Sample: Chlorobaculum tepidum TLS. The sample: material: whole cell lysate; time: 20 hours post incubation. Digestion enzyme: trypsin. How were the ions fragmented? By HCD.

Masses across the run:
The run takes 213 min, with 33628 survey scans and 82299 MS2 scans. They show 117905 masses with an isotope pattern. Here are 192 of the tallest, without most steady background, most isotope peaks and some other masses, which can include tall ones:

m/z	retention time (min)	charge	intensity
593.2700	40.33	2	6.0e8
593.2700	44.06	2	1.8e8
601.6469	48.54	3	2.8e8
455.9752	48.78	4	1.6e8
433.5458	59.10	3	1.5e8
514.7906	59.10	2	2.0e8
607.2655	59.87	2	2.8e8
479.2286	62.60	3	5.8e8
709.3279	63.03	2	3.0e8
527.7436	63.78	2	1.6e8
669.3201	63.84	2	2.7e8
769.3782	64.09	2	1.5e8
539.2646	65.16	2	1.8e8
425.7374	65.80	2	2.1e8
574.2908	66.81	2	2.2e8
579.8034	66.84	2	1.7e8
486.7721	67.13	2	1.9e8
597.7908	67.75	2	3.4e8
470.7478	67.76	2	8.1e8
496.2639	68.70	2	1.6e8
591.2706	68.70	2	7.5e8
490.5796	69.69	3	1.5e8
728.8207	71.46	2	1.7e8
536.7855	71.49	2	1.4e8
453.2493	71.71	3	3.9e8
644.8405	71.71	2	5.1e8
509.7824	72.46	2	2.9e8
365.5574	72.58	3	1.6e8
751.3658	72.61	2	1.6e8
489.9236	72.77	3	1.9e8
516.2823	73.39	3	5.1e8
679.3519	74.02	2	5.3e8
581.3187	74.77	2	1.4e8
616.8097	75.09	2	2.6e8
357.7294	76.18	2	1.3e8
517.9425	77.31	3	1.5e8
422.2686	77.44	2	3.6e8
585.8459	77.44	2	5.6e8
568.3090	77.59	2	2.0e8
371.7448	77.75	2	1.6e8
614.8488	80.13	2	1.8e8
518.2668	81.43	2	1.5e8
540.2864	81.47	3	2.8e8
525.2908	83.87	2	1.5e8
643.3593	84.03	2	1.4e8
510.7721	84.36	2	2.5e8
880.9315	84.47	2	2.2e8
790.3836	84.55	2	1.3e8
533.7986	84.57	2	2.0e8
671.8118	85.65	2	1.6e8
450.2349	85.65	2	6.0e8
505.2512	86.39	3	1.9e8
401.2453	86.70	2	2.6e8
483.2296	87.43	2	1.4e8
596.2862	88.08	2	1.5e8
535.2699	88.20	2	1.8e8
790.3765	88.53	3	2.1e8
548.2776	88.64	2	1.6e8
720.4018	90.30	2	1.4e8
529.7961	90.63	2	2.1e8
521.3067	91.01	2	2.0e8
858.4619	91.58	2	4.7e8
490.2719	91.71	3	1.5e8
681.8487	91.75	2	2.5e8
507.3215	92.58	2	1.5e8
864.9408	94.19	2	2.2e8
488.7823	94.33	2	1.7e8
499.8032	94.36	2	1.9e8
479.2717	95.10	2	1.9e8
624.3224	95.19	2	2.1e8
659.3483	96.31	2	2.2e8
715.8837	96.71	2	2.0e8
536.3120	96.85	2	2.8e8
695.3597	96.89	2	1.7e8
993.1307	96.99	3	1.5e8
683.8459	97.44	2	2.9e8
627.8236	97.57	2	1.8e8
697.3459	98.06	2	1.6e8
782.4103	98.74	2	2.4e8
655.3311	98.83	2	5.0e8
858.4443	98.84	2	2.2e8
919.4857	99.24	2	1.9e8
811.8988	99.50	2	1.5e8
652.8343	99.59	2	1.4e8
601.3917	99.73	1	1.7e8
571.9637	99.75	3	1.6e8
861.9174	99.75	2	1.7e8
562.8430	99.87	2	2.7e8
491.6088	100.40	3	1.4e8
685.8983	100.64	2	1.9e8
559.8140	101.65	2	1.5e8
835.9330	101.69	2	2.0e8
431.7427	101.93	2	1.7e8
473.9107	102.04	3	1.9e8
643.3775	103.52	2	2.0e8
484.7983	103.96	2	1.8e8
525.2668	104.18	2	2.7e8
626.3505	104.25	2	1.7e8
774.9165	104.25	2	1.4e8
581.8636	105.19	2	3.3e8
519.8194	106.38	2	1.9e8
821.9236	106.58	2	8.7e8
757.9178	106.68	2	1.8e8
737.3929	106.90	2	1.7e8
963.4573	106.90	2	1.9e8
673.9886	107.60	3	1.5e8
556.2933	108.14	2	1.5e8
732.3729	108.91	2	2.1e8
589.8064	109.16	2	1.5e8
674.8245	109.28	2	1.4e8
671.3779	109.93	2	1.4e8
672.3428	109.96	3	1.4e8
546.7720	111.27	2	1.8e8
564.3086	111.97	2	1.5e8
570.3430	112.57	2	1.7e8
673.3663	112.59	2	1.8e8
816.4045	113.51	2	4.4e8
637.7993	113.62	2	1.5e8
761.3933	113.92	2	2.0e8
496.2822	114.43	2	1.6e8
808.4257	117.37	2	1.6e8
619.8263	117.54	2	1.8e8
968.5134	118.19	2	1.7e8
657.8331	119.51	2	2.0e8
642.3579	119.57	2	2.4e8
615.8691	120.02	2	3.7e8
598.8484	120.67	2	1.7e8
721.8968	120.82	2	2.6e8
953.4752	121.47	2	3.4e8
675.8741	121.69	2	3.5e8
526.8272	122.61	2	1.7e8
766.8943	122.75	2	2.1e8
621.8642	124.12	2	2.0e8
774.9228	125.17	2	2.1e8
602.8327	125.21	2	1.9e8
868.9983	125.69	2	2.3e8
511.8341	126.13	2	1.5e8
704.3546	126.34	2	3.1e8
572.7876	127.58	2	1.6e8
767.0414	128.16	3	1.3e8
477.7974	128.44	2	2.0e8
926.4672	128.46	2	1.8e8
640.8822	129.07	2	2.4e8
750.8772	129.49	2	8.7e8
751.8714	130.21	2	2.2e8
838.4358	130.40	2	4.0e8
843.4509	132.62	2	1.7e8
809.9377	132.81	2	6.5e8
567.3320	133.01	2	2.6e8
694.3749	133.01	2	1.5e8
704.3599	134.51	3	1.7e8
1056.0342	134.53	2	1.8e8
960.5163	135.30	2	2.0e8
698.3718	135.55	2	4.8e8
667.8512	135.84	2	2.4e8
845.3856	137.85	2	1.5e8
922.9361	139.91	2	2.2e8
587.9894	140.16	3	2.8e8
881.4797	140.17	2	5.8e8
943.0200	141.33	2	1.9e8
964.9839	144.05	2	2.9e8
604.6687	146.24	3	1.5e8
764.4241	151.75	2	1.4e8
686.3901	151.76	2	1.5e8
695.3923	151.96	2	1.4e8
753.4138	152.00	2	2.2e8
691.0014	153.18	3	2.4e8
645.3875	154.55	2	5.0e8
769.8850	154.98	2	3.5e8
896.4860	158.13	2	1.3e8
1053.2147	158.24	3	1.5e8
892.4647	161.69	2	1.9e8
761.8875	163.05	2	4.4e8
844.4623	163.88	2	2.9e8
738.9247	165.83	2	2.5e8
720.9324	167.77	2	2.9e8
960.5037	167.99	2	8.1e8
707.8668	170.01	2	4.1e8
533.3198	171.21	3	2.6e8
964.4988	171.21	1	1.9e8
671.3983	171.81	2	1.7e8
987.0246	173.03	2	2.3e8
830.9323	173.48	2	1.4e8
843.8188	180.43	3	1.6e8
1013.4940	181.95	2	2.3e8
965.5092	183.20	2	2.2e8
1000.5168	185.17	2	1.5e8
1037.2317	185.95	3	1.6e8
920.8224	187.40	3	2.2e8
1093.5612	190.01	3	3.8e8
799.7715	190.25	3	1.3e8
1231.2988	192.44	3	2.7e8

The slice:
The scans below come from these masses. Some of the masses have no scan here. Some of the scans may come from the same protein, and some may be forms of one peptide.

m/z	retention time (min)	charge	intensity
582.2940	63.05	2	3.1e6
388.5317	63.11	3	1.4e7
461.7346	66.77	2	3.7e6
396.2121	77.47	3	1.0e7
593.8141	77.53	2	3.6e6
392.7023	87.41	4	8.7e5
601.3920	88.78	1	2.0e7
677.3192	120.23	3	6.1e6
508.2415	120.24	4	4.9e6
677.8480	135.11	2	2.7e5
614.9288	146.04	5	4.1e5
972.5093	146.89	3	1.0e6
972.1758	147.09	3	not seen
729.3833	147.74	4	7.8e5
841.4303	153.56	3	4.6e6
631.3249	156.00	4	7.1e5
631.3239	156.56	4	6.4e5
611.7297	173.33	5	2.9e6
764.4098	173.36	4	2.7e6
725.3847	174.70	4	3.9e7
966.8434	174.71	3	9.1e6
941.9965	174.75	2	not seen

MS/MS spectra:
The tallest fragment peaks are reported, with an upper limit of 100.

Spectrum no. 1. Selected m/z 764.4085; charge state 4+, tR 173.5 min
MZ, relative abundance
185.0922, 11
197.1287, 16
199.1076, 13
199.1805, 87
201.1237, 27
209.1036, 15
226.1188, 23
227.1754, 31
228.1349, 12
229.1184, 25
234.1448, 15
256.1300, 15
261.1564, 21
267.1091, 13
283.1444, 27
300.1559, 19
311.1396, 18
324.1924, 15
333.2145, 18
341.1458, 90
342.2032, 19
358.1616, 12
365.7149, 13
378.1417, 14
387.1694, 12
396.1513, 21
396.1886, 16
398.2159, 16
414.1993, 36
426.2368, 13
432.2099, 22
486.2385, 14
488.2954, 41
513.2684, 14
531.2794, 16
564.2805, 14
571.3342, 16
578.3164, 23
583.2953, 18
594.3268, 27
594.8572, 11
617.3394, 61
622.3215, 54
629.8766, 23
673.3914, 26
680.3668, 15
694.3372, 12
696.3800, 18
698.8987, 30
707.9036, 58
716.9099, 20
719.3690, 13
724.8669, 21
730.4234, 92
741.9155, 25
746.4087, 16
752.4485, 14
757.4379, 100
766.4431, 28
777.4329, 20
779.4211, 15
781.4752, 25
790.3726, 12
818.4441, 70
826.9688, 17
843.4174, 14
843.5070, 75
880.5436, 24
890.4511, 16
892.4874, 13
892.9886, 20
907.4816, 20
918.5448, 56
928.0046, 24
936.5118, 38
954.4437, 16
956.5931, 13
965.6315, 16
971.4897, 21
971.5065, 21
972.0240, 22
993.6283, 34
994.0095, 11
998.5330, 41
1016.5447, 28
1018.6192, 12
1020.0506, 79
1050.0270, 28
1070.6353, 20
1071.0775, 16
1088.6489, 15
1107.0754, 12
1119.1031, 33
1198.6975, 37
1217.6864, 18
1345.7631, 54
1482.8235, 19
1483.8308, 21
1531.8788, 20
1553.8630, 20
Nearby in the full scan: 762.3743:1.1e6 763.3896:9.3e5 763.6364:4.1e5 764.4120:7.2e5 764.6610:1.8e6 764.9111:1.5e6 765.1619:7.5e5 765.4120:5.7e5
Peptide: LIEEHPVPTPSAMVAHFQNILLENAKR [confident, 99%]
Marked peaks:
y(6)+: 730.4234
a(2)+: 199.1805
y(18)++: 1020.0506
y(7)+: 843.5070
b(7)+: 818.4441
y(5)+: 617.3394
y(11)+: 1345.7631
b(5)+: 622.3215
b(9)-H2O+: 998.5330
y(4)+: 488.2954
y(10)+: 1198.6975
y(20)++: 1119.1031
b(2)+: 227.1754
b(19)++: 1050.0270
b(9)+: 1016.5447
a(5)+: 594.3268
y(11)++: 673.3914
y(12)++: 741.9155
y(16)++: 928.0046
y(12)+ 13C: 1483.8308
EEH internal: 396.1513
y(13)++: 777.4329
y(13)+: 1553.8630
y(15)++ 13C: 892.9886
y(9)+: 1070.6353
y(12)+: 1482.8235
y(14)++: 826.9688
y(20)+++: 746.4087
PV internal: 197.1287
y(18)+++: 680.3668
y(21)+++: 779.4211
PSA internal: 256.1300
AH internal: 209.1036
EEH-H2O internal: 378.1417
PSAMV internal: 486.2385
b(6)+: 719.3690
y(8)+: 956.5931
y(15)++: 892.4874
EH internal: 267.1091
y(6)++: 365.7149
PT internal: 199.1076
PSAM internal: 387.1694
NI internal: 228.1349
PS internal: 185.0922
Another precursor seems to contribute: RIPGFPIVLHGASSVPQDLVQM(ox)INAHGGK, charge 4, m/z 764.41; its peaks: y(3)+ 261.1564, y(4)+ 398.2159, b(5)+ 571.3342, y(6)+ 583.2953, y(7)+ 696.3800, b(7)+ 781.4752, y(8)+ 843.4174, b(8)+ 880.5436, b(9)+ 993.6283, b(15)+ 1531.8788

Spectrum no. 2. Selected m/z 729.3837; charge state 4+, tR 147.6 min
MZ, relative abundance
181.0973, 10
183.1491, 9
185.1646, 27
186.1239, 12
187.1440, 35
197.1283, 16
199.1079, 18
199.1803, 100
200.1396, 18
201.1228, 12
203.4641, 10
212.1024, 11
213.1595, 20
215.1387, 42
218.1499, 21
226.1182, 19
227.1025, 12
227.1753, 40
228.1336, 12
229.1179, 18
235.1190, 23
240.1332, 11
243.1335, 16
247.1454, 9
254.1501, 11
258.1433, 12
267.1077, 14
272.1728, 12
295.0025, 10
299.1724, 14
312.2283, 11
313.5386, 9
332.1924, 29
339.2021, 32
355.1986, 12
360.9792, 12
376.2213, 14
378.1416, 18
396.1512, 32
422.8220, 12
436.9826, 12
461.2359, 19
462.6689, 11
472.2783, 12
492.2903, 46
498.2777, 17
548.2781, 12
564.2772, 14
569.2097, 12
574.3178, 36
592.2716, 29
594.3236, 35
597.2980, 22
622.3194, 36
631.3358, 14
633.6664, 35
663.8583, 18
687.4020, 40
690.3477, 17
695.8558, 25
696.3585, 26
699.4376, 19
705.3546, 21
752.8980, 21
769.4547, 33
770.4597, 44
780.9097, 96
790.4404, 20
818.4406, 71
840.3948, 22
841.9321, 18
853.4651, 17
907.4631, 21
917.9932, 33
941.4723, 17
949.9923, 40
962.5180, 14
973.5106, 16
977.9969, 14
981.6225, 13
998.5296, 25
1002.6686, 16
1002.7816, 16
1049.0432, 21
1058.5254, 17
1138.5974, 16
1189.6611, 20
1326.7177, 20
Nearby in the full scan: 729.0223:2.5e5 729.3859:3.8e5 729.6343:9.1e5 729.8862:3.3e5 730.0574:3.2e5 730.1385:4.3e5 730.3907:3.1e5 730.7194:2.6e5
Compared with scan 1, the neutral mass is about 140.10 Da lighter. Shared peaks include that scan's b(2)+, b(5)+ and b(7)+. Shifted by that mass, divided by the ion's charge: scan 1's y(18)++ to 949.9923 (y(17)++ here), y(18)+++ to 633.6664 (y(17)+++ here), y(20)++ to 1049.0432 (y(19)++ here).
Peptide: LIEEHPVPTPSAM(ox)VAHFQNILLENAK [probable, 90%]
Marked peaks:
a(2)+: 199.1803
b(7)+: 818.4406
b(2)+: 227.1753
y(17)++: 949.9923
y(6)+: 687.4020
y(5)+: 574.3178
b(5)+: 622.3194
a(5)+: 594.3236
y(17)+++: 633.6664
y(17)-CH4SO++: 917.9932
EEH internal: 396.1512
y(3)+: 332.1924
b(9)-H2O+: 998.5296
y(19)++: 1049.0432
y(2)+: 218.1499
y(11)+: 1326.7177
a(7)+: 790.4404
y(10)+: 1189.6611
y(4)+: 461.2359
y(2)-H2O+: 200.1396
y(11)++: 663.8583
EEH-H2O internal: 378.1416
y(17)-NH3++: 941.4723
y(21)-NH3++: 1138.5974
y(2)-NH3+: 201.1228

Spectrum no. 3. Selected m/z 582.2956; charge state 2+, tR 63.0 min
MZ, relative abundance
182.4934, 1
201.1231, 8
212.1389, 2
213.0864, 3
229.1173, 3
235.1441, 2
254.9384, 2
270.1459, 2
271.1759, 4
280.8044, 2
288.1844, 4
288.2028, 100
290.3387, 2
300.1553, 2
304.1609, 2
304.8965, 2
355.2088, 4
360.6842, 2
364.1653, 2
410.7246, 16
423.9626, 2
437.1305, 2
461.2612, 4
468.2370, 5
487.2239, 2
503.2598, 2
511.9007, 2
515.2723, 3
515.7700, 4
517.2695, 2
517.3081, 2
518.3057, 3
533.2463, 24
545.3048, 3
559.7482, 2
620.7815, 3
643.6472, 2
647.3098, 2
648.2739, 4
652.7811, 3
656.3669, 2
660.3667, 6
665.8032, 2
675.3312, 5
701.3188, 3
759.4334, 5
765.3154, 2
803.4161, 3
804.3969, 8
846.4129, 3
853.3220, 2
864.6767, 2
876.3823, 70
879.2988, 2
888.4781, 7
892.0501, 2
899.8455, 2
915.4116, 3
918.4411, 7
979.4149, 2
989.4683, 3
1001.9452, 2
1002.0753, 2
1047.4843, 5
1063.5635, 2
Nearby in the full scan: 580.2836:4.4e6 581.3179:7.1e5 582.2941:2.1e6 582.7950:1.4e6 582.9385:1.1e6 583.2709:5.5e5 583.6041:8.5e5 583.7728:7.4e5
Peptide: VEDFRNDIR [confident, 98%]
Marked peaks:
y(2)+: 288.2028
b(7)+: 876.3823
DFRN internal: 533.2463
y(6)++: 410.7246
a(2)+: 201.1231
y(7)-NH3+: 918.4411
y(7)++: 468.2370
y(8)-NH3+: 1047.4843
y(2)-NH3+: 271.1759
y(6)-NH3+: 803.4161
b(8)+: 989.4683
b(2)+: 229.1173
y(4)+: 517.2695
b(5)+: 647.3098

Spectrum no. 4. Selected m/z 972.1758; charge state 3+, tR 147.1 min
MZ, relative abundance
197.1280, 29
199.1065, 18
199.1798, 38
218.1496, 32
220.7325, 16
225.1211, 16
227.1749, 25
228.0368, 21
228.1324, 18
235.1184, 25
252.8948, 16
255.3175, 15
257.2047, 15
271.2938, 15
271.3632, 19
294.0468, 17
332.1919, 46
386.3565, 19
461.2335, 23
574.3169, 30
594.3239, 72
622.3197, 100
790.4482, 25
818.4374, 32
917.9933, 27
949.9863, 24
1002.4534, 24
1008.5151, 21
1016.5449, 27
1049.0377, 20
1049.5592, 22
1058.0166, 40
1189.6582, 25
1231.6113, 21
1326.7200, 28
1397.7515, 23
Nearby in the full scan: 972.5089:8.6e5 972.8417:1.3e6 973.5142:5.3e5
Same neutral mass as scan 2, in a different charge state. Recurring here: that scan's y(2)+, y(3)+, y(4)+, y(5)+, y(10)+, y(11)+, y(17)++ and y(19)++.
Peptide: LIEEHPVPTPSAM(ox)VAHFQNILLENAK [probable, 90%]
Marked peaks:
b(5)+: 622.3197
a(5)+: 594.3239
y(3)+: 332.1919
b(19)++: 1058.0166
a(2)+: 199.1798
b(7)+: 818.4374
y(2)+: 218.1496
y(5)+: 574.3169
PV internal: 197.1280
y(11)+: 1326.7200
b(9)+: 1016.5449
y(17)-CH4SO++: 917.9933
a(7)+: 790.4482
b(2)+: 227.1749
HP internal: 235.1184
y(10)+: 1189.6582
y(17)++: 949.9863
y(12)+: 1397.7515
y(4)+: 461.2335
y(19)++: 1049.0377
NI internal: 228.1324
PT internal: 199.1065

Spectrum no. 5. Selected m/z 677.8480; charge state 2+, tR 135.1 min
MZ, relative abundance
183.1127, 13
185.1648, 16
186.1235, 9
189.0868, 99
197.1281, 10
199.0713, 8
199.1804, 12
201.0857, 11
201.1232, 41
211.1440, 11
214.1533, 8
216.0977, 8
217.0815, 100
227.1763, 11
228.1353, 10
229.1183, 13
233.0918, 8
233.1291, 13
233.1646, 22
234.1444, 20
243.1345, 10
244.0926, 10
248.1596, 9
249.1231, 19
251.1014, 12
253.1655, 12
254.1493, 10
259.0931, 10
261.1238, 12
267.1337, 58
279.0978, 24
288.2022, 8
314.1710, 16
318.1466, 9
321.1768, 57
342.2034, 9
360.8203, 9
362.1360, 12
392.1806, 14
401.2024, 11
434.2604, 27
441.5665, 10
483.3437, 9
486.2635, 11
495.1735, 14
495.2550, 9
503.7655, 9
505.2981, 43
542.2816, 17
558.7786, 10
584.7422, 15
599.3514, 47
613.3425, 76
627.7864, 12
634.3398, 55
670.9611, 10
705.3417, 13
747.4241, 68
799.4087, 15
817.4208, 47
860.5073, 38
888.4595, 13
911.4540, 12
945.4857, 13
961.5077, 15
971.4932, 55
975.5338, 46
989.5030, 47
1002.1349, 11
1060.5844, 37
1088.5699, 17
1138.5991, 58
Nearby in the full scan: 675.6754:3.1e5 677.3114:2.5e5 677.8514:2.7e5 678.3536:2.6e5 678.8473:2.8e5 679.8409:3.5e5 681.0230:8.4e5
Peptide: SEYDLLEAISSK [probable, 90%]
Marked peaks:
b(2)+: 217.0815
a(2)+: 189.0868
y(7)+: 747.4241
y(10)+: 1138.5991
y(3)+: 321.1768
y(6)+: 634.3398
y(9)+: 975.5338
y(5)+: 505.2981
y(8)+: 860.5073
y(4)+: 434.2604
y(2)+: 234.1444
LEA internal: 314.1710
YDL internal: 392.1806
b(4)+: 495.1735
b(3)-H2O+: 362.1360
EAIS internal: 401.2024
DLL internal: 342.2034
b(2)-H2O+: 199.0713

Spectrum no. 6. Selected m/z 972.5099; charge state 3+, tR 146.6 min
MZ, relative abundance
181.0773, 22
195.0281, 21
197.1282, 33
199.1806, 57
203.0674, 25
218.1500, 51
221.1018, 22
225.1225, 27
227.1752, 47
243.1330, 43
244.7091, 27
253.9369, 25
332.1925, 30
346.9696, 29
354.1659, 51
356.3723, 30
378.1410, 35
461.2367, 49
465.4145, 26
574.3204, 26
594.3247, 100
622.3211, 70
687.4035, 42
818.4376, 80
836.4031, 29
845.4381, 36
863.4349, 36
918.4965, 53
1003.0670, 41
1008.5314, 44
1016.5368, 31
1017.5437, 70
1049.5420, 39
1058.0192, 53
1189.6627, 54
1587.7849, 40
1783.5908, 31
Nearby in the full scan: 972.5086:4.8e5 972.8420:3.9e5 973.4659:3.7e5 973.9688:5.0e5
Peptide: LIEEHPVPTPSAM(ox)VAHFQNILLENAK at M+1 [probable, 90%]
Marked peaks:
a(5)+: 594.3247
b(7)+: 818.4376
b(5)+: 622.3211
b(9)+ 13C: 1017.5437
a(2)+: 199.1806
y(10)+: 1189.6627
b(19)++: 1058.0192
y(2)+: 218.1500
y(4)+: 461.2367
b(2)+: 227.1752
IE internal: 243.1330
y(6)+: 687.4035
b(16)++: 863.4349
PV internal: 197.1282
b(9)+: 1016.5368
y(3)+: 332.1925
IE-H2O internal: 225.1225
y(5)+: 574.3204

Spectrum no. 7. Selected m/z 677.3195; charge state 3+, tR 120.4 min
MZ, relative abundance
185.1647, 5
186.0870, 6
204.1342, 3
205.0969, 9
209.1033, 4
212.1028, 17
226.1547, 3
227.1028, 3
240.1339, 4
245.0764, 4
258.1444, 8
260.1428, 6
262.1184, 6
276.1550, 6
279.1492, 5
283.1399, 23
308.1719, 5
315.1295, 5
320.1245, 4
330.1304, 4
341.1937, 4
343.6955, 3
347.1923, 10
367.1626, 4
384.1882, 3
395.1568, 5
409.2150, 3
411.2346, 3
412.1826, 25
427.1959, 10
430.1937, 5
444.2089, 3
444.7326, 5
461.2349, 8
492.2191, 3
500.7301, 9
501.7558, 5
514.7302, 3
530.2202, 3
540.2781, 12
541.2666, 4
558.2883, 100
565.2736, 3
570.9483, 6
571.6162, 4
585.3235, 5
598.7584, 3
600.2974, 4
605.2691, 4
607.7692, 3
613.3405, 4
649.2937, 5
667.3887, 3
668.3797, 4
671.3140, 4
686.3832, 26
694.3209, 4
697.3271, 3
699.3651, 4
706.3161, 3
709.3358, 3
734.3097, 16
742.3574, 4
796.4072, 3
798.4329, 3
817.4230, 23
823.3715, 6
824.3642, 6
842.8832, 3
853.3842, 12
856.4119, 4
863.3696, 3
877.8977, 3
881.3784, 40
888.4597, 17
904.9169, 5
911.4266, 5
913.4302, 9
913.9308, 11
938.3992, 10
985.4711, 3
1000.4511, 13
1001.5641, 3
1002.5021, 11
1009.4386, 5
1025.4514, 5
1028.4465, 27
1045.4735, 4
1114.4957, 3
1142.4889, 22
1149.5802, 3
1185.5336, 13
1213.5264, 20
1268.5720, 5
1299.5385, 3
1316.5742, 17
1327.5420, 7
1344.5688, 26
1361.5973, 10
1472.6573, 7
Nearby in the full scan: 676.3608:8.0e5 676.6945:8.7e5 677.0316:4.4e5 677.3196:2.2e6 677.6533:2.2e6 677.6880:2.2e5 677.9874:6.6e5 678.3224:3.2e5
Peptide: GFDEREFFNAMKPNAEK [confident, 99%]
Marked peaks:
y(5)+: 558.2883
b(7)+: 881.3784
b(8)+: 1028.4465
b(11)+: 1344.5688
y(6)+: 686.3832
PNAE internal: 412.1826
y(7)+: 817.4230
PNA internal: 283.1399
b(9)+: 1142.4889
b(10)+: 1213.5264
y(8)+: 888.4597
a(11)+: 1316.5742
PN internal: 212.1028
b(6)+: 734.3097
a(8)+: 1000.4511
a(10)+: 1185.5336
y(5)-H2O+: 540.2781
a(7)+: 853.3842
y(15)++ 13C: 913.9308
y(9)+: 1002.5021
y(3)+: 347.1923
b(2)+: 205.0969
y(15)++: 913.4302
y(2)-H2O+: 258.1444
y(4)+: 461.2349
b(12)+: 1472.6573
b(11)-NH3+: 1327.5420
MK internal: 260.1428
NA internal: 186.0870
y(14)+++: 570.9483
y(2)+: 276.1550
FN internal: 262.1184
y(8)++: 444.7326
y(15)-NH3++: 904.9169
NAE internal: 315.1295
y(9)++: 501.7558
y(5)-NH3+: 541.2666
DE internal: 245.0764
b(3)+: 320.1245
precursor-H2O+++: 671.3140
b(5)+: 605.2691
a(9)+: 1114.4957
KPNA internal: 411.2346
y(10)+: 1149.5802
b(10)-NH3++: 598.7584
a(6)+: 706.3161
y(7)++: 409.2150
b(15)++: 877.8977
y(6)++: 343.6955
y(9)-NH3+: 985.4711
y(4)-NH3+: 444.2089
b(7)-H2O+: 863.3696
KP internal: 226.1547
DERE internal: 530.2202
b(8)++: 514.7302

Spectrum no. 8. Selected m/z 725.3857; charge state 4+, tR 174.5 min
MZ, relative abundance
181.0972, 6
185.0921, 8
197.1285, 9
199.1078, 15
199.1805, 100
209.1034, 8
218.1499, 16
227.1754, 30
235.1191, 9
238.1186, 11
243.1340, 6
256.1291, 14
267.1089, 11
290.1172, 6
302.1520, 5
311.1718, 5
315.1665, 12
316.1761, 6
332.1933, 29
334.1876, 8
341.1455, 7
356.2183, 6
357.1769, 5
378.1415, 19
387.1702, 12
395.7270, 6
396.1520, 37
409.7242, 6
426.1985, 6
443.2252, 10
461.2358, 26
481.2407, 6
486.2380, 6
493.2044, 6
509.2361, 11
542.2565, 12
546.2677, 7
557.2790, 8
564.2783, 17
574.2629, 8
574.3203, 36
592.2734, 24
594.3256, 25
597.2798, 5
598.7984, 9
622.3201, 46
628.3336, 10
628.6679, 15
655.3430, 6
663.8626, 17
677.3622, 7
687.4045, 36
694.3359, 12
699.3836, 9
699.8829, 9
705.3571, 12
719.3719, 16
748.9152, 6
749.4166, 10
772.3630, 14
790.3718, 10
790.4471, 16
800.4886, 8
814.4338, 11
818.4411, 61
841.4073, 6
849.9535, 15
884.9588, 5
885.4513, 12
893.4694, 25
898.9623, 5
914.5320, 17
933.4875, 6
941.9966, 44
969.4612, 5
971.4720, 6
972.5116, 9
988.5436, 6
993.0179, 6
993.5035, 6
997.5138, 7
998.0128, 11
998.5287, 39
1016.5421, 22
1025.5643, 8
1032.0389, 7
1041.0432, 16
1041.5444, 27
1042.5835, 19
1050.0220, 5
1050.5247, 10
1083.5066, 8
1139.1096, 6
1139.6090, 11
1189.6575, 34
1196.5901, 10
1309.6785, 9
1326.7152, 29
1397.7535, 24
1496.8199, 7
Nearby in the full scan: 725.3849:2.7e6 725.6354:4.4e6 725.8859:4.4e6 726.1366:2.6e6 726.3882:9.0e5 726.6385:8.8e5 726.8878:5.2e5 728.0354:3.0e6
Compared with scan 4, the neutral mass is about 15.99 Da lighter. Recurring here: that scan's b(9)+, y(2)+, y(3)+, y(4)+, y(5)+, y(10)+, y(11)+ and y(12)+. Moved by the same mass, divided by the ion's charge: that scan's b(19)++ to 1050.0220, y(17)++ to 941.9966, y(19)++ to 1041.0432.
Peptide: LIEEHPVPTPSAMVAHFQNILLENAK [confident, 99%]
Marked peaks:
a(2)+: 199.1805
b(7)+: 818.4411
b(5)+: 622.3201
y(17)++: 941.9966
b(9)-H2O+: 998.5287
EEH internal: 396.1520
y(5)+: 574.3203
y(6)+: 687.4045
y(10)+: 1189.6575
b(2)+: 227.1754
y(11)+: 1326.7152
y(3)+: 332.1933
y(19)++ 13C: 1041.5444
y(4)+: 461.2358
a(5)+: 594.3256
y(16)++: 893.4694
y(12)+: 1397.7535
b(9)+: 1016.5421
EEH-H2O internal: 378.1415
y(9)+: 1042.5835
y(8)+: 914.5320
y(11)++: 663.8626
y(19)++: 1041.0432
b(6)+: 719.3719
a(7)+: 790.4471
y(2)+: 218.1499
PT internal: 199.1078
y(17)+++ 13C: 628.6679
y(15)++: 849.9535
PSA internal: 256.1291
y(3)-NH3+: 315.1665
PSAM internal: 387.1702
EH internal: 267.1089
y(14)++: 814.4338
IEEH internal: 509.2361
PSA-H2O internal: 238.1186
y(21)++ 13C: 1139.6090
y(13)++ 13C: 749.4166
y(4)-H2O+: 443.2252
b(19)++ 13C: 1050.5247
y(17)+++: 628.3336
y(12)++ 13C: 699.8829
HP internal: 235.1191
PV internal: 197.1285
y(12)++: 699.3836
y(9)-NH3+: 1025.5643
PSAMVA internal: 557.2790
PS internal: 185.0921
y(7)+: 800.4886
HPV internal: 334.1876
AH internal: 209.1034
y(19)-H2O++: 1032.0389
y(13)+: 1496.8199
y(13)++: 748.9152
PSAMV internal: 486.2380
y(17)-NH3++: 933.4875
y(11)-NH3++: 655.3430
b(7)++: 409.7242
PT-H2O internal: 181.0972
b(3)+: 356.2183
y(21)++: 1139.1096
IE internal: 243.1340
a(9)+: 988.5436
EEHP internal: 493.2044
SAM internal: 290.1172
y(16)-NH3++: 884.9588
LEN internal: 357.1769
b(19)++: 1050.0220
AMV internal: 302.1520

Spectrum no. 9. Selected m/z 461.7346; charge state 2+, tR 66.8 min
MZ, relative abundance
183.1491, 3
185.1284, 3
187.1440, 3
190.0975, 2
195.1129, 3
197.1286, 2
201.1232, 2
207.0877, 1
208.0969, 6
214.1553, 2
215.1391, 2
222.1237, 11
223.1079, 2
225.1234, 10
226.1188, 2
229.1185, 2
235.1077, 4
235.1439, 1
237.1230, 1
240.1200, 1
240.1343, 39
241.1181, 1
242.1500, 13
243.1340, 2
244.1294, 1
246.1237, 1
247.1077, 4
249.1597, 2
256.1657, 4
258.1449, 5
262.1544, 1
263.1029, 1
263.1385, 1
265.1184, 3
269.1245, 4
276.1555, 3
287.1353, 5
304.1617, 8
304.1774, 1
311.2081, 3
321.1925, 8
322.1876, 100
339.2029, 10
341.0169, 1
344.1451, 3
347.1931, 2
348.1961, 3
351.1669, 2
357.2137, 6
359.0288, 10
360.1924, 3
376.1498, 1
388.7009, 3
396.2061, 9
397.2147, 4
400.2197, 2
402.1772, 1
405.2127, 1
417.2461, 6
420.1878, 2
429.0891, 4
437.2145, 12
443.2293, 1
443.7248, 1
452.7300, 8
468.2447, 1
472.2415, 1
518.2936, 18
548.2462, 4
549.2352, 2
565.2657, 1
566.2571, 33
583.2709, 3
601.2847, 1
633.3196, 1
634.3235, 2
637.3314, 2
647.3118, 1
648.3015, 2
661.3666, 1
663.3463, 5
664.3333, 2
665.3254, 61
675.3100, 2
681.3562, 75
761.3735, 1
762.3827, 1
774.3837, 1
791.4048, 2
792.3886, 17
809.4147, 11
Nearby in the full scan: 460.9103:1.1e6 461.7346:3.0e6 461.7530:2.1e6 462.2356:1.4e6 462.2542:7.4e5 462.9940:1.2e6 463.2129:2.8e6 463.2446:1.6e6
Peptide: EKVEDFR [confident, 99%]
Marked peaks:
y(2)+: 322.1876
y(5)+: 665.3254
b(2)-H2O+: 240.1343
y(4)+: 566.2571
y(3)+: 437.2145
b(3)-H2O+: 339.2029
precursor-H2O++: 452.7300
b(3)+: 357.2137
b(2)+: 258.1449
DF-CO internal: 235.1077
y(4)-H2O+: 548.2462
y(6)++: 397.2147
b(5)-H2O+: 583.2709
VED internal: 344.1451
y(6)-NH3++: 388.7009
y(3)-NH3+: 420.1878
VE-CO internal: 201.1232
VE internal: 229.1185
y(5)-NH3+: 648.3015
y(4)-NH3+: 549.2352
b(5)+: 601.2847
y(5)-H2O+: 647.3118
DF internal: 263.1029
b(4)-H2O+: 468.2447
b(2)-NH3+: 241.1181
KVED internal: 472.2415
y(2)-H2O+: 304.1774

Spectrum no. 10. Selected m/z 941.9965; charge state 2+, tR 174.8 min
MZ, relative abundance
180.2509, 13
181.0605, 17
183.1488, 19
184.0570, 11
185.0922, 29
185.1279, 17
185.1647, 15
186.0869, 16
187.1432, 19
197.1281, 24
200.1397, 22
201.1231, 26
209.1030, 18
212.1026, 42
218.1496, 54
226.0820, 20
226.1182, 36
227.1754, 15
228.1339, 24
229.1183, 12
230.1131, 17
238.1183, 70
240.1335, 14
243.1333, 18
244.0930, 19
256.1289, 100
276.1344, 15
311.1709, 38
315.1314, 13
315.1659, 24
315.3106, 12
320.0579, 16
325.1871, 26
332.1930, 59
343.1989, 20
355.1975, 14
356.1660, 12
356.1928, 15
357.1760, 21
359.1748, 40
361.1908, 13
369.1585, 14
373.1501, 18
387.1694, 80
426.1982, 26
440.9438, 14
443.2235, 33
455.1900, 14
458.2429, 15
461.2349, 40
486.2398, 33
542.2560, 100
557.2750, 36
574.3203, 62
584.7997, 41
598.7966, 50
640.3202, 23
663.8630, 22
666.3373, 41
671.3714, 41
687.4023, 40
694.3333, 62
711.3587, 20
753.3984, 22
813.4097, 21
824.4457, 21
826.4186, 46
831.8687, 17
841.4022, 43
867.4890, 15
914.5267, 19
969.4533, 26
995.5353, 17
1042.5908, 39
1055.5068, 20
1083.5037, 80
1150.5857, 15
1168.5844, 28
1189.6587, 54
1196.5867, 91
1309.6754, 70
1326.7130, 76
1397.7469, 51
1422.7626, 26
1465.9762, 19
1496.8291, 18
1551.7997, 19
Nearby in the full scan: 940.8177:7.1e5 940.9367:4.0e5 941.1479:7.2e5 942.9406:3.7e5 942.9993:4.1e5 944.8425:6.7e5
Against scan 8, the neutral mass is about 1015.54 Da lighter. The peaks in common include that scan's y(6)+, y(8)+, y(9)+, y(10)+, y(11)+, y(11)++, y(12)+ and y(13)+. Shifted by that mass, divided by the ion's charge: scan 8's b(19)++ to 542.2560 (b(10)++ here).
Peptide: PSAMVAHFQNILLENAK [confident, 99%]
Marked peaks:
b(10)++: 542.2560
b(3)+: 256.1289
b(11)+: 1196.5867
b(4)+: 387.1694
b(10)+: 1083.5037
y(11)+: 1326.7130
b(3)-H2O+: 238.1183
b(12)+: 1309.6754
y(5)+: 574.3203
b(7)+: 694.3333
y(3)+: 332.1930
y(10)+: 1189.6587
y(2)+: 218.1496
y(12)+: 1397.7469
b(11)++: 598.7966
b(8)+: 841.4022
a(7)+: 666.3373
y(4)+: 461.2349
a(4)+: 359.1748
y(6)+: 687.4023
y(9)+: 1042.5908
b(6)+: 557.2750
b(5)+: 486.2398
y(4)-H2O+: 443.2235
b(2)+: 185.0922
y(2)-NH3+: 201.1231
b(13)+: 1422.7626
b(9)+: 969.4533
a(3)+: 228.1339
y(3)-NH3+: 315.1659
y(2)-H2O+: 200.1397
y(11)++: 663.8630
LEN internal: 357.1760
a(8)+: 813.4097
EN-H2O internal: 226.0820
a(10)+: 1055.5068
y(8)+: 914.5267
b(14)+: 1551.7997
EN internal: 244.0930
AH internal: 209.1030
y(13)+: 1496.8291
LE internal: 243.1333
NA internal: 186.0869
a(5)+: 458.2429
IL internal: 227.1754
QNI internal: 356.1928
FQ internal: 276.1344
b(4)-H2O+: 369.1585
ENA internal: 315.1314

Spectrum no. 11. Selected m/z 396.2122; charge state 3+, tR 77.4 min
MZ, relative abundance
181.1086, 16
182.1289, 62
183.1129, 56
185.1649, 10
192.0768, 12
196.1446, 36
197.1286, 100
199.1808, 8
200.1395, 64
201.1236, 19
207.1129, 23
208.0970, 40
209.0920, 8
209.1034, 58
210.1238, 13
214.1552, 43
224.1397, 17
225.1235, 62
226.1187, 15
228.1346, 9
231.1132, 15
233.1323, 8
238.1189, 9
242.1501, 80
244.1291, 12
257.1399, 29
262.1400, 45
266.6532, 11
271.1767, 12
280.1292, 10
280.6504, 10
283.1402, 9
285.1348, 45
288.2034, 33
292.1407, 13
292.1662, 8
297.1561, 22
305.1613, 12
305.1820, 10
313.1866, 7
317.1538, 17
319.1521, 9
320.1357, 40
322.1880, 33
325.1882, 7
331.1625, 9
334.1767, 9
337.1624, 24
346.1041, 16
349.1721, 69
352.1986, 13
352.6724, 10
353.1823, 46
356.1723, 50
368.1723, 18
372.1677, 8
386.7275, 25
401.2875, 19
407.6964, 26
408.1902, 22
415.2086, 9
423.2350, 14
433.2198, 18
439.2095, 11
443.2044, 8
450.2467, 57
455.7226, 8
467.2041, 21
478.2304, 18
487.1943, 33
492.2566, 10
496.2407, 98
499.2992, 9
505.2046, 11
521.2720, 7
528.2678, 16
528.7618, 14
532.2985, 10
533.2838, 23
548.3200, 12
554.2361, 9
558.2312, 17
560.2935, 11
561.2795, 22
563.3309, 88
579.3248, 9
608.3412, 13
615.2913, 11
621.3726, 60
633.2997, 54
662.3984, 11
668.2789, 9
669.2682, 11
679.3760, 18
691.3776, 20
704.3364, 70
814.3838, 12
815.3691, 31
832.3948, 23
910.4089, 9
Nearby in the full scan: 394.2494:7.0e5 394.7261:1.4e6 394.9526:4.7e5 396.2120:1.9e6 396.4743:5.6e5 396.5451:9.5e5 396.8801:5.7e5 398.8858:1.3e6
Peptide: LQLQAHFSDK [confident, 99%]
Marked peaks:
y(4)+: 496.2407
b(2)+: 242.1501
y(6)+: 704.3364
y(3)+: 349.1721
b(2)-NH3+: 225.1235
LQAH internal: 450.2467
y(5)+: 633.2997
AHF internal: 356.1723
y(2)+: 262.1400
a(2)+: 214.1552
HFSD internal: 487.1943
y(7)-NH3+: 815.3691
y(7)-H2O++: 407.6964
QAH internal: 337.1624
y(7)+: 832.3948
y(7)-NH3++: 408.1902
y(4)-H2O+: 478.2304
b(2)-H2O+: 224.1397
y(5)++: 317.1538
y(9)-H2O++: 528.2678
y(9)-NH3++: 528.7618
y(7)-H2O+: 814.3838
y(2)-H2O+: 244.1291
y(5)-H2O+: 615.2913
y(6)++: 352.6724
y(3)-H2O+: 331.1625
HFS internal: 372.1677
AHFS internal: 443.2044
LQA internal: 313.1866

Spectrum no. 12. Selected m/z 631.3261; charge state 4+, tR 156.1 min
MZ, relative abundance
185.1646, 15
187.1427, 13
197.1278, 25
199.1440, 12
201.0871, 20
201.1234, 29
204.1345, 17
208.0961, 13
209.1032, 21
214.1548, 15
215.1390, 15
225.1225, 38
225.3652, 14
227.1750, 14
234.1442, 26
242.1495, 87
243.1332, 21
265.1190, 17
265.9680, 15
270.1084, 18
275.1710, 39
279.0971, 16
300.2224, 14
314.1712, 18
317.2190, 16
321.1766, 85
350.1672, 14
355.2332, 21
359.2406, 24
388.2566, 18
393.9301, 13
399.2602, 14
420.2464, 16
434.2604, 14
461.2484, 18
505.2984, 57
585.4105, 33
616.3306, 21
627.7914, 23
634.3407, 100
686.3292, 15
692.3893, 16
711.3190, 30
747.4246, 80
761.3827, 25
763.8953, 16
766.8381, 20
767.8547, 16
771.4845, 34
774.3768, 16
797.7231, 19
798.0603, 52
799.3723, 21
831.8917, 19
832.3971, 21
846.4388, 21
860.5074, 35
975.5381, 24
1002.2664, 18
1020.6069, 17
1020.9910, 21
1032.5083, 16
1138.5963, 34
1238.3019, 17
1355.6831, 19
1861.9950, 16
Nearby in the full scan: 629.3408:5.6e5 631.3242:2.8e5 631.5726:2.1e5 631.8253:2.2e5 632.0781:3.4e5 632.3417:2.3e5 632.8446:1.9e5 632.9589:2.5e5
Relative to scan 5, this peptide measures about 1167.59 Da heavier. The peaks in common include scan 5's y(3)+, y(4)+, y(5)+, y(6)+, y(7)+, y(8)+, y(9)+ and y(10)+.
Peptide: LQLQAHFSDKSEYDLLEAISSK [confident, 99%]
Marked peaks:
y(6)+: 634.3407
b(2)+: 242.1495
y(3)+: 321.1766
y(7)+: 747.4246
y(5)+: 505.2984
b(2)-NH3+: 225.1225
y(8)+: 860.5074
y(10)+: 1138.5963
IS internal: 201.1234
y(2)+: 234.1442
y(9)+: 975.5381
b(14)++ 13C: 832.3971
y(6)-H2O+: 616.3306
AH internal: 209.1032
b(3)+: 355.2332
LE internal: 243.1332
EA internal: 201.0871
b(14)++: 831.8917
LEA internal: 314.1712
b(13)++: 774.3768
YD internal: 279.0971
LE-CO internal: 215.1390
a(2)+: 214.1548
LL internal: 227.1750
y(4)+: 434.2604

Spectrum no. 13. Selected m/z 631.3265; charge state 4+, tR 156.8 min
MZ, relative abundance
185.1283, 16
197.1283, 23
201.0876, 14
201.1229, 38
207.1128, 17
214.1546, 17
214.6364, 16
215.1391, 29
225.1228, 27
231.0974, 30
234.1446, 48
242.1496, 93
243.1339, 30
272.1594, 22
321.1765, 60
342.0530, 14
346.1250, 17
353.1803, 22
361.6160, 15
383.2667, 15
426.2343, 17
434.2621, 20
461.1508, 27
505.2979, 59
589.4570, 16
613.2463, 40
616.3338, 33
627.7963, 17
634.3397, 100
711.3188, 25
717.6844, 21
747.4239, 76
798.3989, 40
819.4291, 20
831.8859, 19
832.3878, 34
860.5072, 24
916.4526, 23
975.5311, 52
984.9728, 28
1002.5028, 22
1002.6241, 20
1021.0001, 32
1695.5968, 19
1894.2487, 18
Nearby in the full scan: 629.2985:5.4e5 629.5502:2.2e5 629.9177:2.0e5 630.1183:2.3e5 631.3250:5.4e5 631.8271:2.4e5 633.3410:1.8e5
The same precursor as scan 12. The peaks in common include that scan's y(2)+, y(3)+, y(4)+, y(5)+, y(6)+, y(7)+, y(8)+ and y(9)+.
Peptide: LQLQAHFSDKSEYDLLEAISSK [confident, 99%]
Marked peaks:
y(6)+: 634.3397
b(2)+: 242.1496
y(7)+: 747.4239
y(3)+: 321.1765
y(5)+: 505.2979
y(9)+: 975.5311
y(2)+: 234.1446
IS internal: 201.1229
b(14)++ 13C: 832.3878
y(6)-H2O+: 616.3338
LE internal: 243.1339
LE-CO internal: 215.1391
y(17)++: 984.9728
b(2)-NH3+: 225.1228
y(8)+: 860.5072
y(16)++: 916.4526
AIS internal: 272.1594
y(4)+: 434.2621
b(14)++: 831.8859
a(2)+: 214.1546
AI internal: 185.1283
EA internal: 201.0876

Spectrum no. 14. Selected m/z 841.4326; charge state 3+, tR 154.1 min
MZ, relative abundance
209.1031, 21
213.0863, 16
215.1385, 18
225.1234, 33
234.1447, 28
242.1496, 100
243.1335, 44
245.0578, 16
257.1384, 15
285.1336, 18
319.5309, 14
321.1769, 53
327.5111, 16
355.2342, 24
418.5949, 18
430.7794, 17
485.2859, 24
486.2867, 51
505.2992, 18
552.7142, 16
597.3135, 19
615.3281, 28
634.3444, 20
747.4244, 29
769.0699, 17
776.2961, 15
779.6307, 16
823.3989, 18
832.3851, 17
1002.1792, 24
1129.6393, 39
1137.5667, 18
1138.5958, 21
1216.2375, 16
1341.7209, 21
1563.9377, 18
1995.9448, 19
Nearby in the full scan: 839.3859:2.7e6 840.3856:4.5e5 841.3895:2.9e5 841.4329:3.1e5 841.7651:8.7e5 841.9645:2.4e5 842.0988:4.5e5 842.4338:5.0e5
Same neutral mass as scan 12, in a different charge state, but 2 min earlier. Shared peaks include scan 12's b(2)+, b(3)+, y(2)+, y(3)+, y(5)+, y(6)+, y(7)+ and y(10)+.
Peptide: LQLQAHFSDKSEYDLLEAISSK [probable, 90%]
Marked peaks:
b(2)+: 242.1496
y(3)+: 321.1769
b(2)-NH3+: 225.1234
y(7)+: 747.4244
y(2)+: 234.1447
b(3)+: 355.2342
y(10)+: 1138.5958
y(6)+: 634.3444
y(5)+: 505.2992

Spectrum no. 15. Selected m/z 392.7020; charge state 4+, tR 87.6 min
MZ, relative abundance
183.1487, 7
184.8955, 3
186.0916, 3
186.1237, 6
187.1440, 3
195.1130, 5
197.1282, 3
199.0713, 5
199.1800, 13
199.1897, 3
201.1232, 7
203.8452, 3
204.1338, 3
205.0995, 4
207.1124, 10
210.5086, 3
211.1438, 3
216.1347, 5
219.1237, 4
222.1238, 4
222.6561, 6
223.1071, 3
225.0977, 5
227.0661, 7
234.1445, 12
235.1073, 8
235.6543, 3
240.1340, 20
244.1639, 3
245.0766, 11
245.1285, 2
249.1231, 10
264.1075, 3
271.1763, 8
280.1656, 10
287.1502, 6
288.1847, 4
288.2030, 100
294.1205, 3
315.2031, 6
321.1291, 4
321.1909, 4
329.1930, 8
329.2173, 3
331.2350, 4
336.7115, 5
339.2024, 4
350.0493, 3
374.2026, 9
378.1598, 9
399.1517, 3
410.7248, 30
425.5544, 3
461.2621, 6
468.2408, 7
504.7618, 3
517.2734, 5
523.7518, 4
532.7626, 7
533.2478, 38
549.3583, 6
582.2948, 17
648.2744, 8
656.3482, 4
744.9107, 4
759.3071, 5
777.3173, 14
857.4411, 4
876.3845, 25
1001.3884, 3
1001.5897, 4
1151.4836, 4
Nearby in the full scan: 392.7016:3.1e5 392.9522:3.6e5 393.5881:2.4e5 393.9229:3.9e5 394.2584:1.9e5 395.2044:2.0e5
Against scan 3, this peptide measures about 404.20 Da heavier. Recurring here: scan 3's y(2)+, y(4)+, y(6)++ and y(7)++.
Peptide: FEKVEDFRNDIR [confident, 99%]
Marked peaks:
y(2)+: 288.2030
DFRN internal: 533.2478
y(6)++: 410.7248
y(9)++: 582.2948
a(2)+: 249.1231
y(2)-NH3+: 271.1763
y(8)++: 532.7626
y(7)++: 468.2408
y(4)+: 517.2734
y(5)-NH3+: 656.3482
y(8)-H2O++: 523.7518

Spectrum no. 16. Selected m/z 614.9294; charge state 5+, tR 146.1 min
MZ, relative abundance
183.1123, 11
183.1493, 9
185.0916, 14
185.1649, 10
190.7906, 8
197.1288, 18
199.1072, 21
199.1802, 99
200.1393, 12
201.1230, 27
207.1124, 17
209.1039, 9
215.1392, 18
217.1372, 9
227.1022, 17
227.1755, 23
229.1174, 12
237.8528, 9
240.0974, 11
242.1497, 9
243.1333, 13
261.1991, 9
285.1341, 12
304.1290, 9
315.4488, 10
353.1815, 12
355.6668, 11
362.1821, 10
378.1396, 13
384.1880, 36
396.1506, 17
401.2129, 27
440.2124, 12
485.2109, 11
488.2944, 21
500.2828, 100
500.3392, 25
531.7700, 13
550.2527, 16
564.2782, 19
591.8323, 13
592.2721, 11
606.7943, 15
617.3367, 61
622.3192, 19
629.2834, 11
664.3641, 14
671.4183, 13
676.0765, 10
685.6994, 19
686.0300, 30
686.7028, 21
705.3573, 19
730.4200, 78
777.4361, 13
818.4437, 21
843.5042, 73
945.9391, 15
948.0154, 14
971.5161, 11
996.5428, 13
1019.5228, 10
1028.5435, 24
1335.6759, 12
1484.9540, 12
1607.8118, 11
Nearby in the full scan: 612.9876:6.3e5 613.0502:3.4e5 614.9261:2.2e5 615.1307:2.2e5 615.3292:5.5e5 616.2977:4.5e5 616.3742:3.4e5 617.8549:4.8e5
Compared with scan 1, the neutral mass is about 16.01 Da heavier. The peaks in common include that scan's b(2)+, b(5)+, b(7)+, y(4)+, y(5)+, y(6)+, y(7)+ and y(13)++. Shifted by that mass, divided by the ion's charge: scan 1's y(18)+++ to 685.6994.
Peptide: LIEEHPVPTPSAM(ox)VAHFQNILLENAKR [probable, 90%]
Marked peaks:
a(2)+: 199.1802
y(6)+: 730.4200
y(7)+: 843.5042
y(5)+: 617.3367
y(18)+++ 13C: 686.0300
b(2)+: 227.1755
y(4)+: 488.2944
b(7)+: 818.4437
b(5)+: 622.3192
y(18)+++: 685.6994
EEH internal: 396.1506
EEH-H2O internal: 378.1396
y(13)++: 777.4361
y(18)-NH3++: 1019.5228

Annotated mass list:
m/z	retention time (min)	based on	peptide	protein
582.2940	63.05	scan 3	VEDFRNDIR	tig
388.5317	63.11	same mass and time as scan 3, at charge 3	VEDFRNDIR	tig
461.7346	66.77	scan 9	EKVEDFR	tig
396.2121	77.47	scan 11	LQLQAHFSDK	tig
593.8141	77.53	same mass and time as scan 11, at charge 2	LQLQAHFSDK	tig
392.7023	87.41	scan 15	FEKVEDFRNDIR	tig
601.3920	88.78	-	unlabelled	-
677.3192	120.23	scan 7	GFDEREFFNAMKPNAEK	tig
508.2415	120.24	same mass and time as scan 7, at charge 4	GFDEREFFNAMKPNAEK	tig
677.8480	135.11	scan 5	SEYDLLEAISSK	tig
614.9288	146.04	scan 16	LIEEHPVPTPSAM(ox)VAHFQNILLENAKR	tig
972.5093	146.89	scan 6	LIEEHPVPTPSAM(ox)VAHFQNILLENAK at M+1	tig
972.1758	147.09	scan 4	LIEEHPVPTPSAM(ox)VAHFQNILLENAK	tig
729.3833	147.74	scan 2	LIEEHPVPTPSAM(ox)VAHFQNILLENAK	tig
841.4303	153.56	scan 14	LQLQAHFSDKSEYDLLEAISSK	tig
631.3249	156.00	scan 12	LQLQAHFSDKSEYDLLEAISSK	tig
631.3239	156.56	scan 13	LQLQAHFSDKSEYDLLEAISSK	tig
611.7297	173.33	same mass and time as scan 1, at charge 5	LIEEHPVPTPSAMVAHFQNILLENAKR	tig
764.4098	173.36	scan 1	LIEEHPVPTPSAMVAHFQNILLENAKR	tig
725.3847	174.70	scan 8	LIEEHPVPTPSAMVAHFQNILLENAK	tig
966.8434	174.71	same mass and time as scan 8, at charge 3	LIEEHPVPTPSAMVAHFQNILLENAK	tig
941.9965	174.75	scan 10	PSAMVAHFQNILLENAK	tig

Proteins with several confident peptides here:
- Scans 1, 2, 3, 4, 5, 6, 7, 8, 9, 10, 11, 12, 13, 14, 15 and 16: 10 peptides of Trigger factor (tig, Q8KB57). These scans cover residues 255-315 and 324-340 of its 426 residues.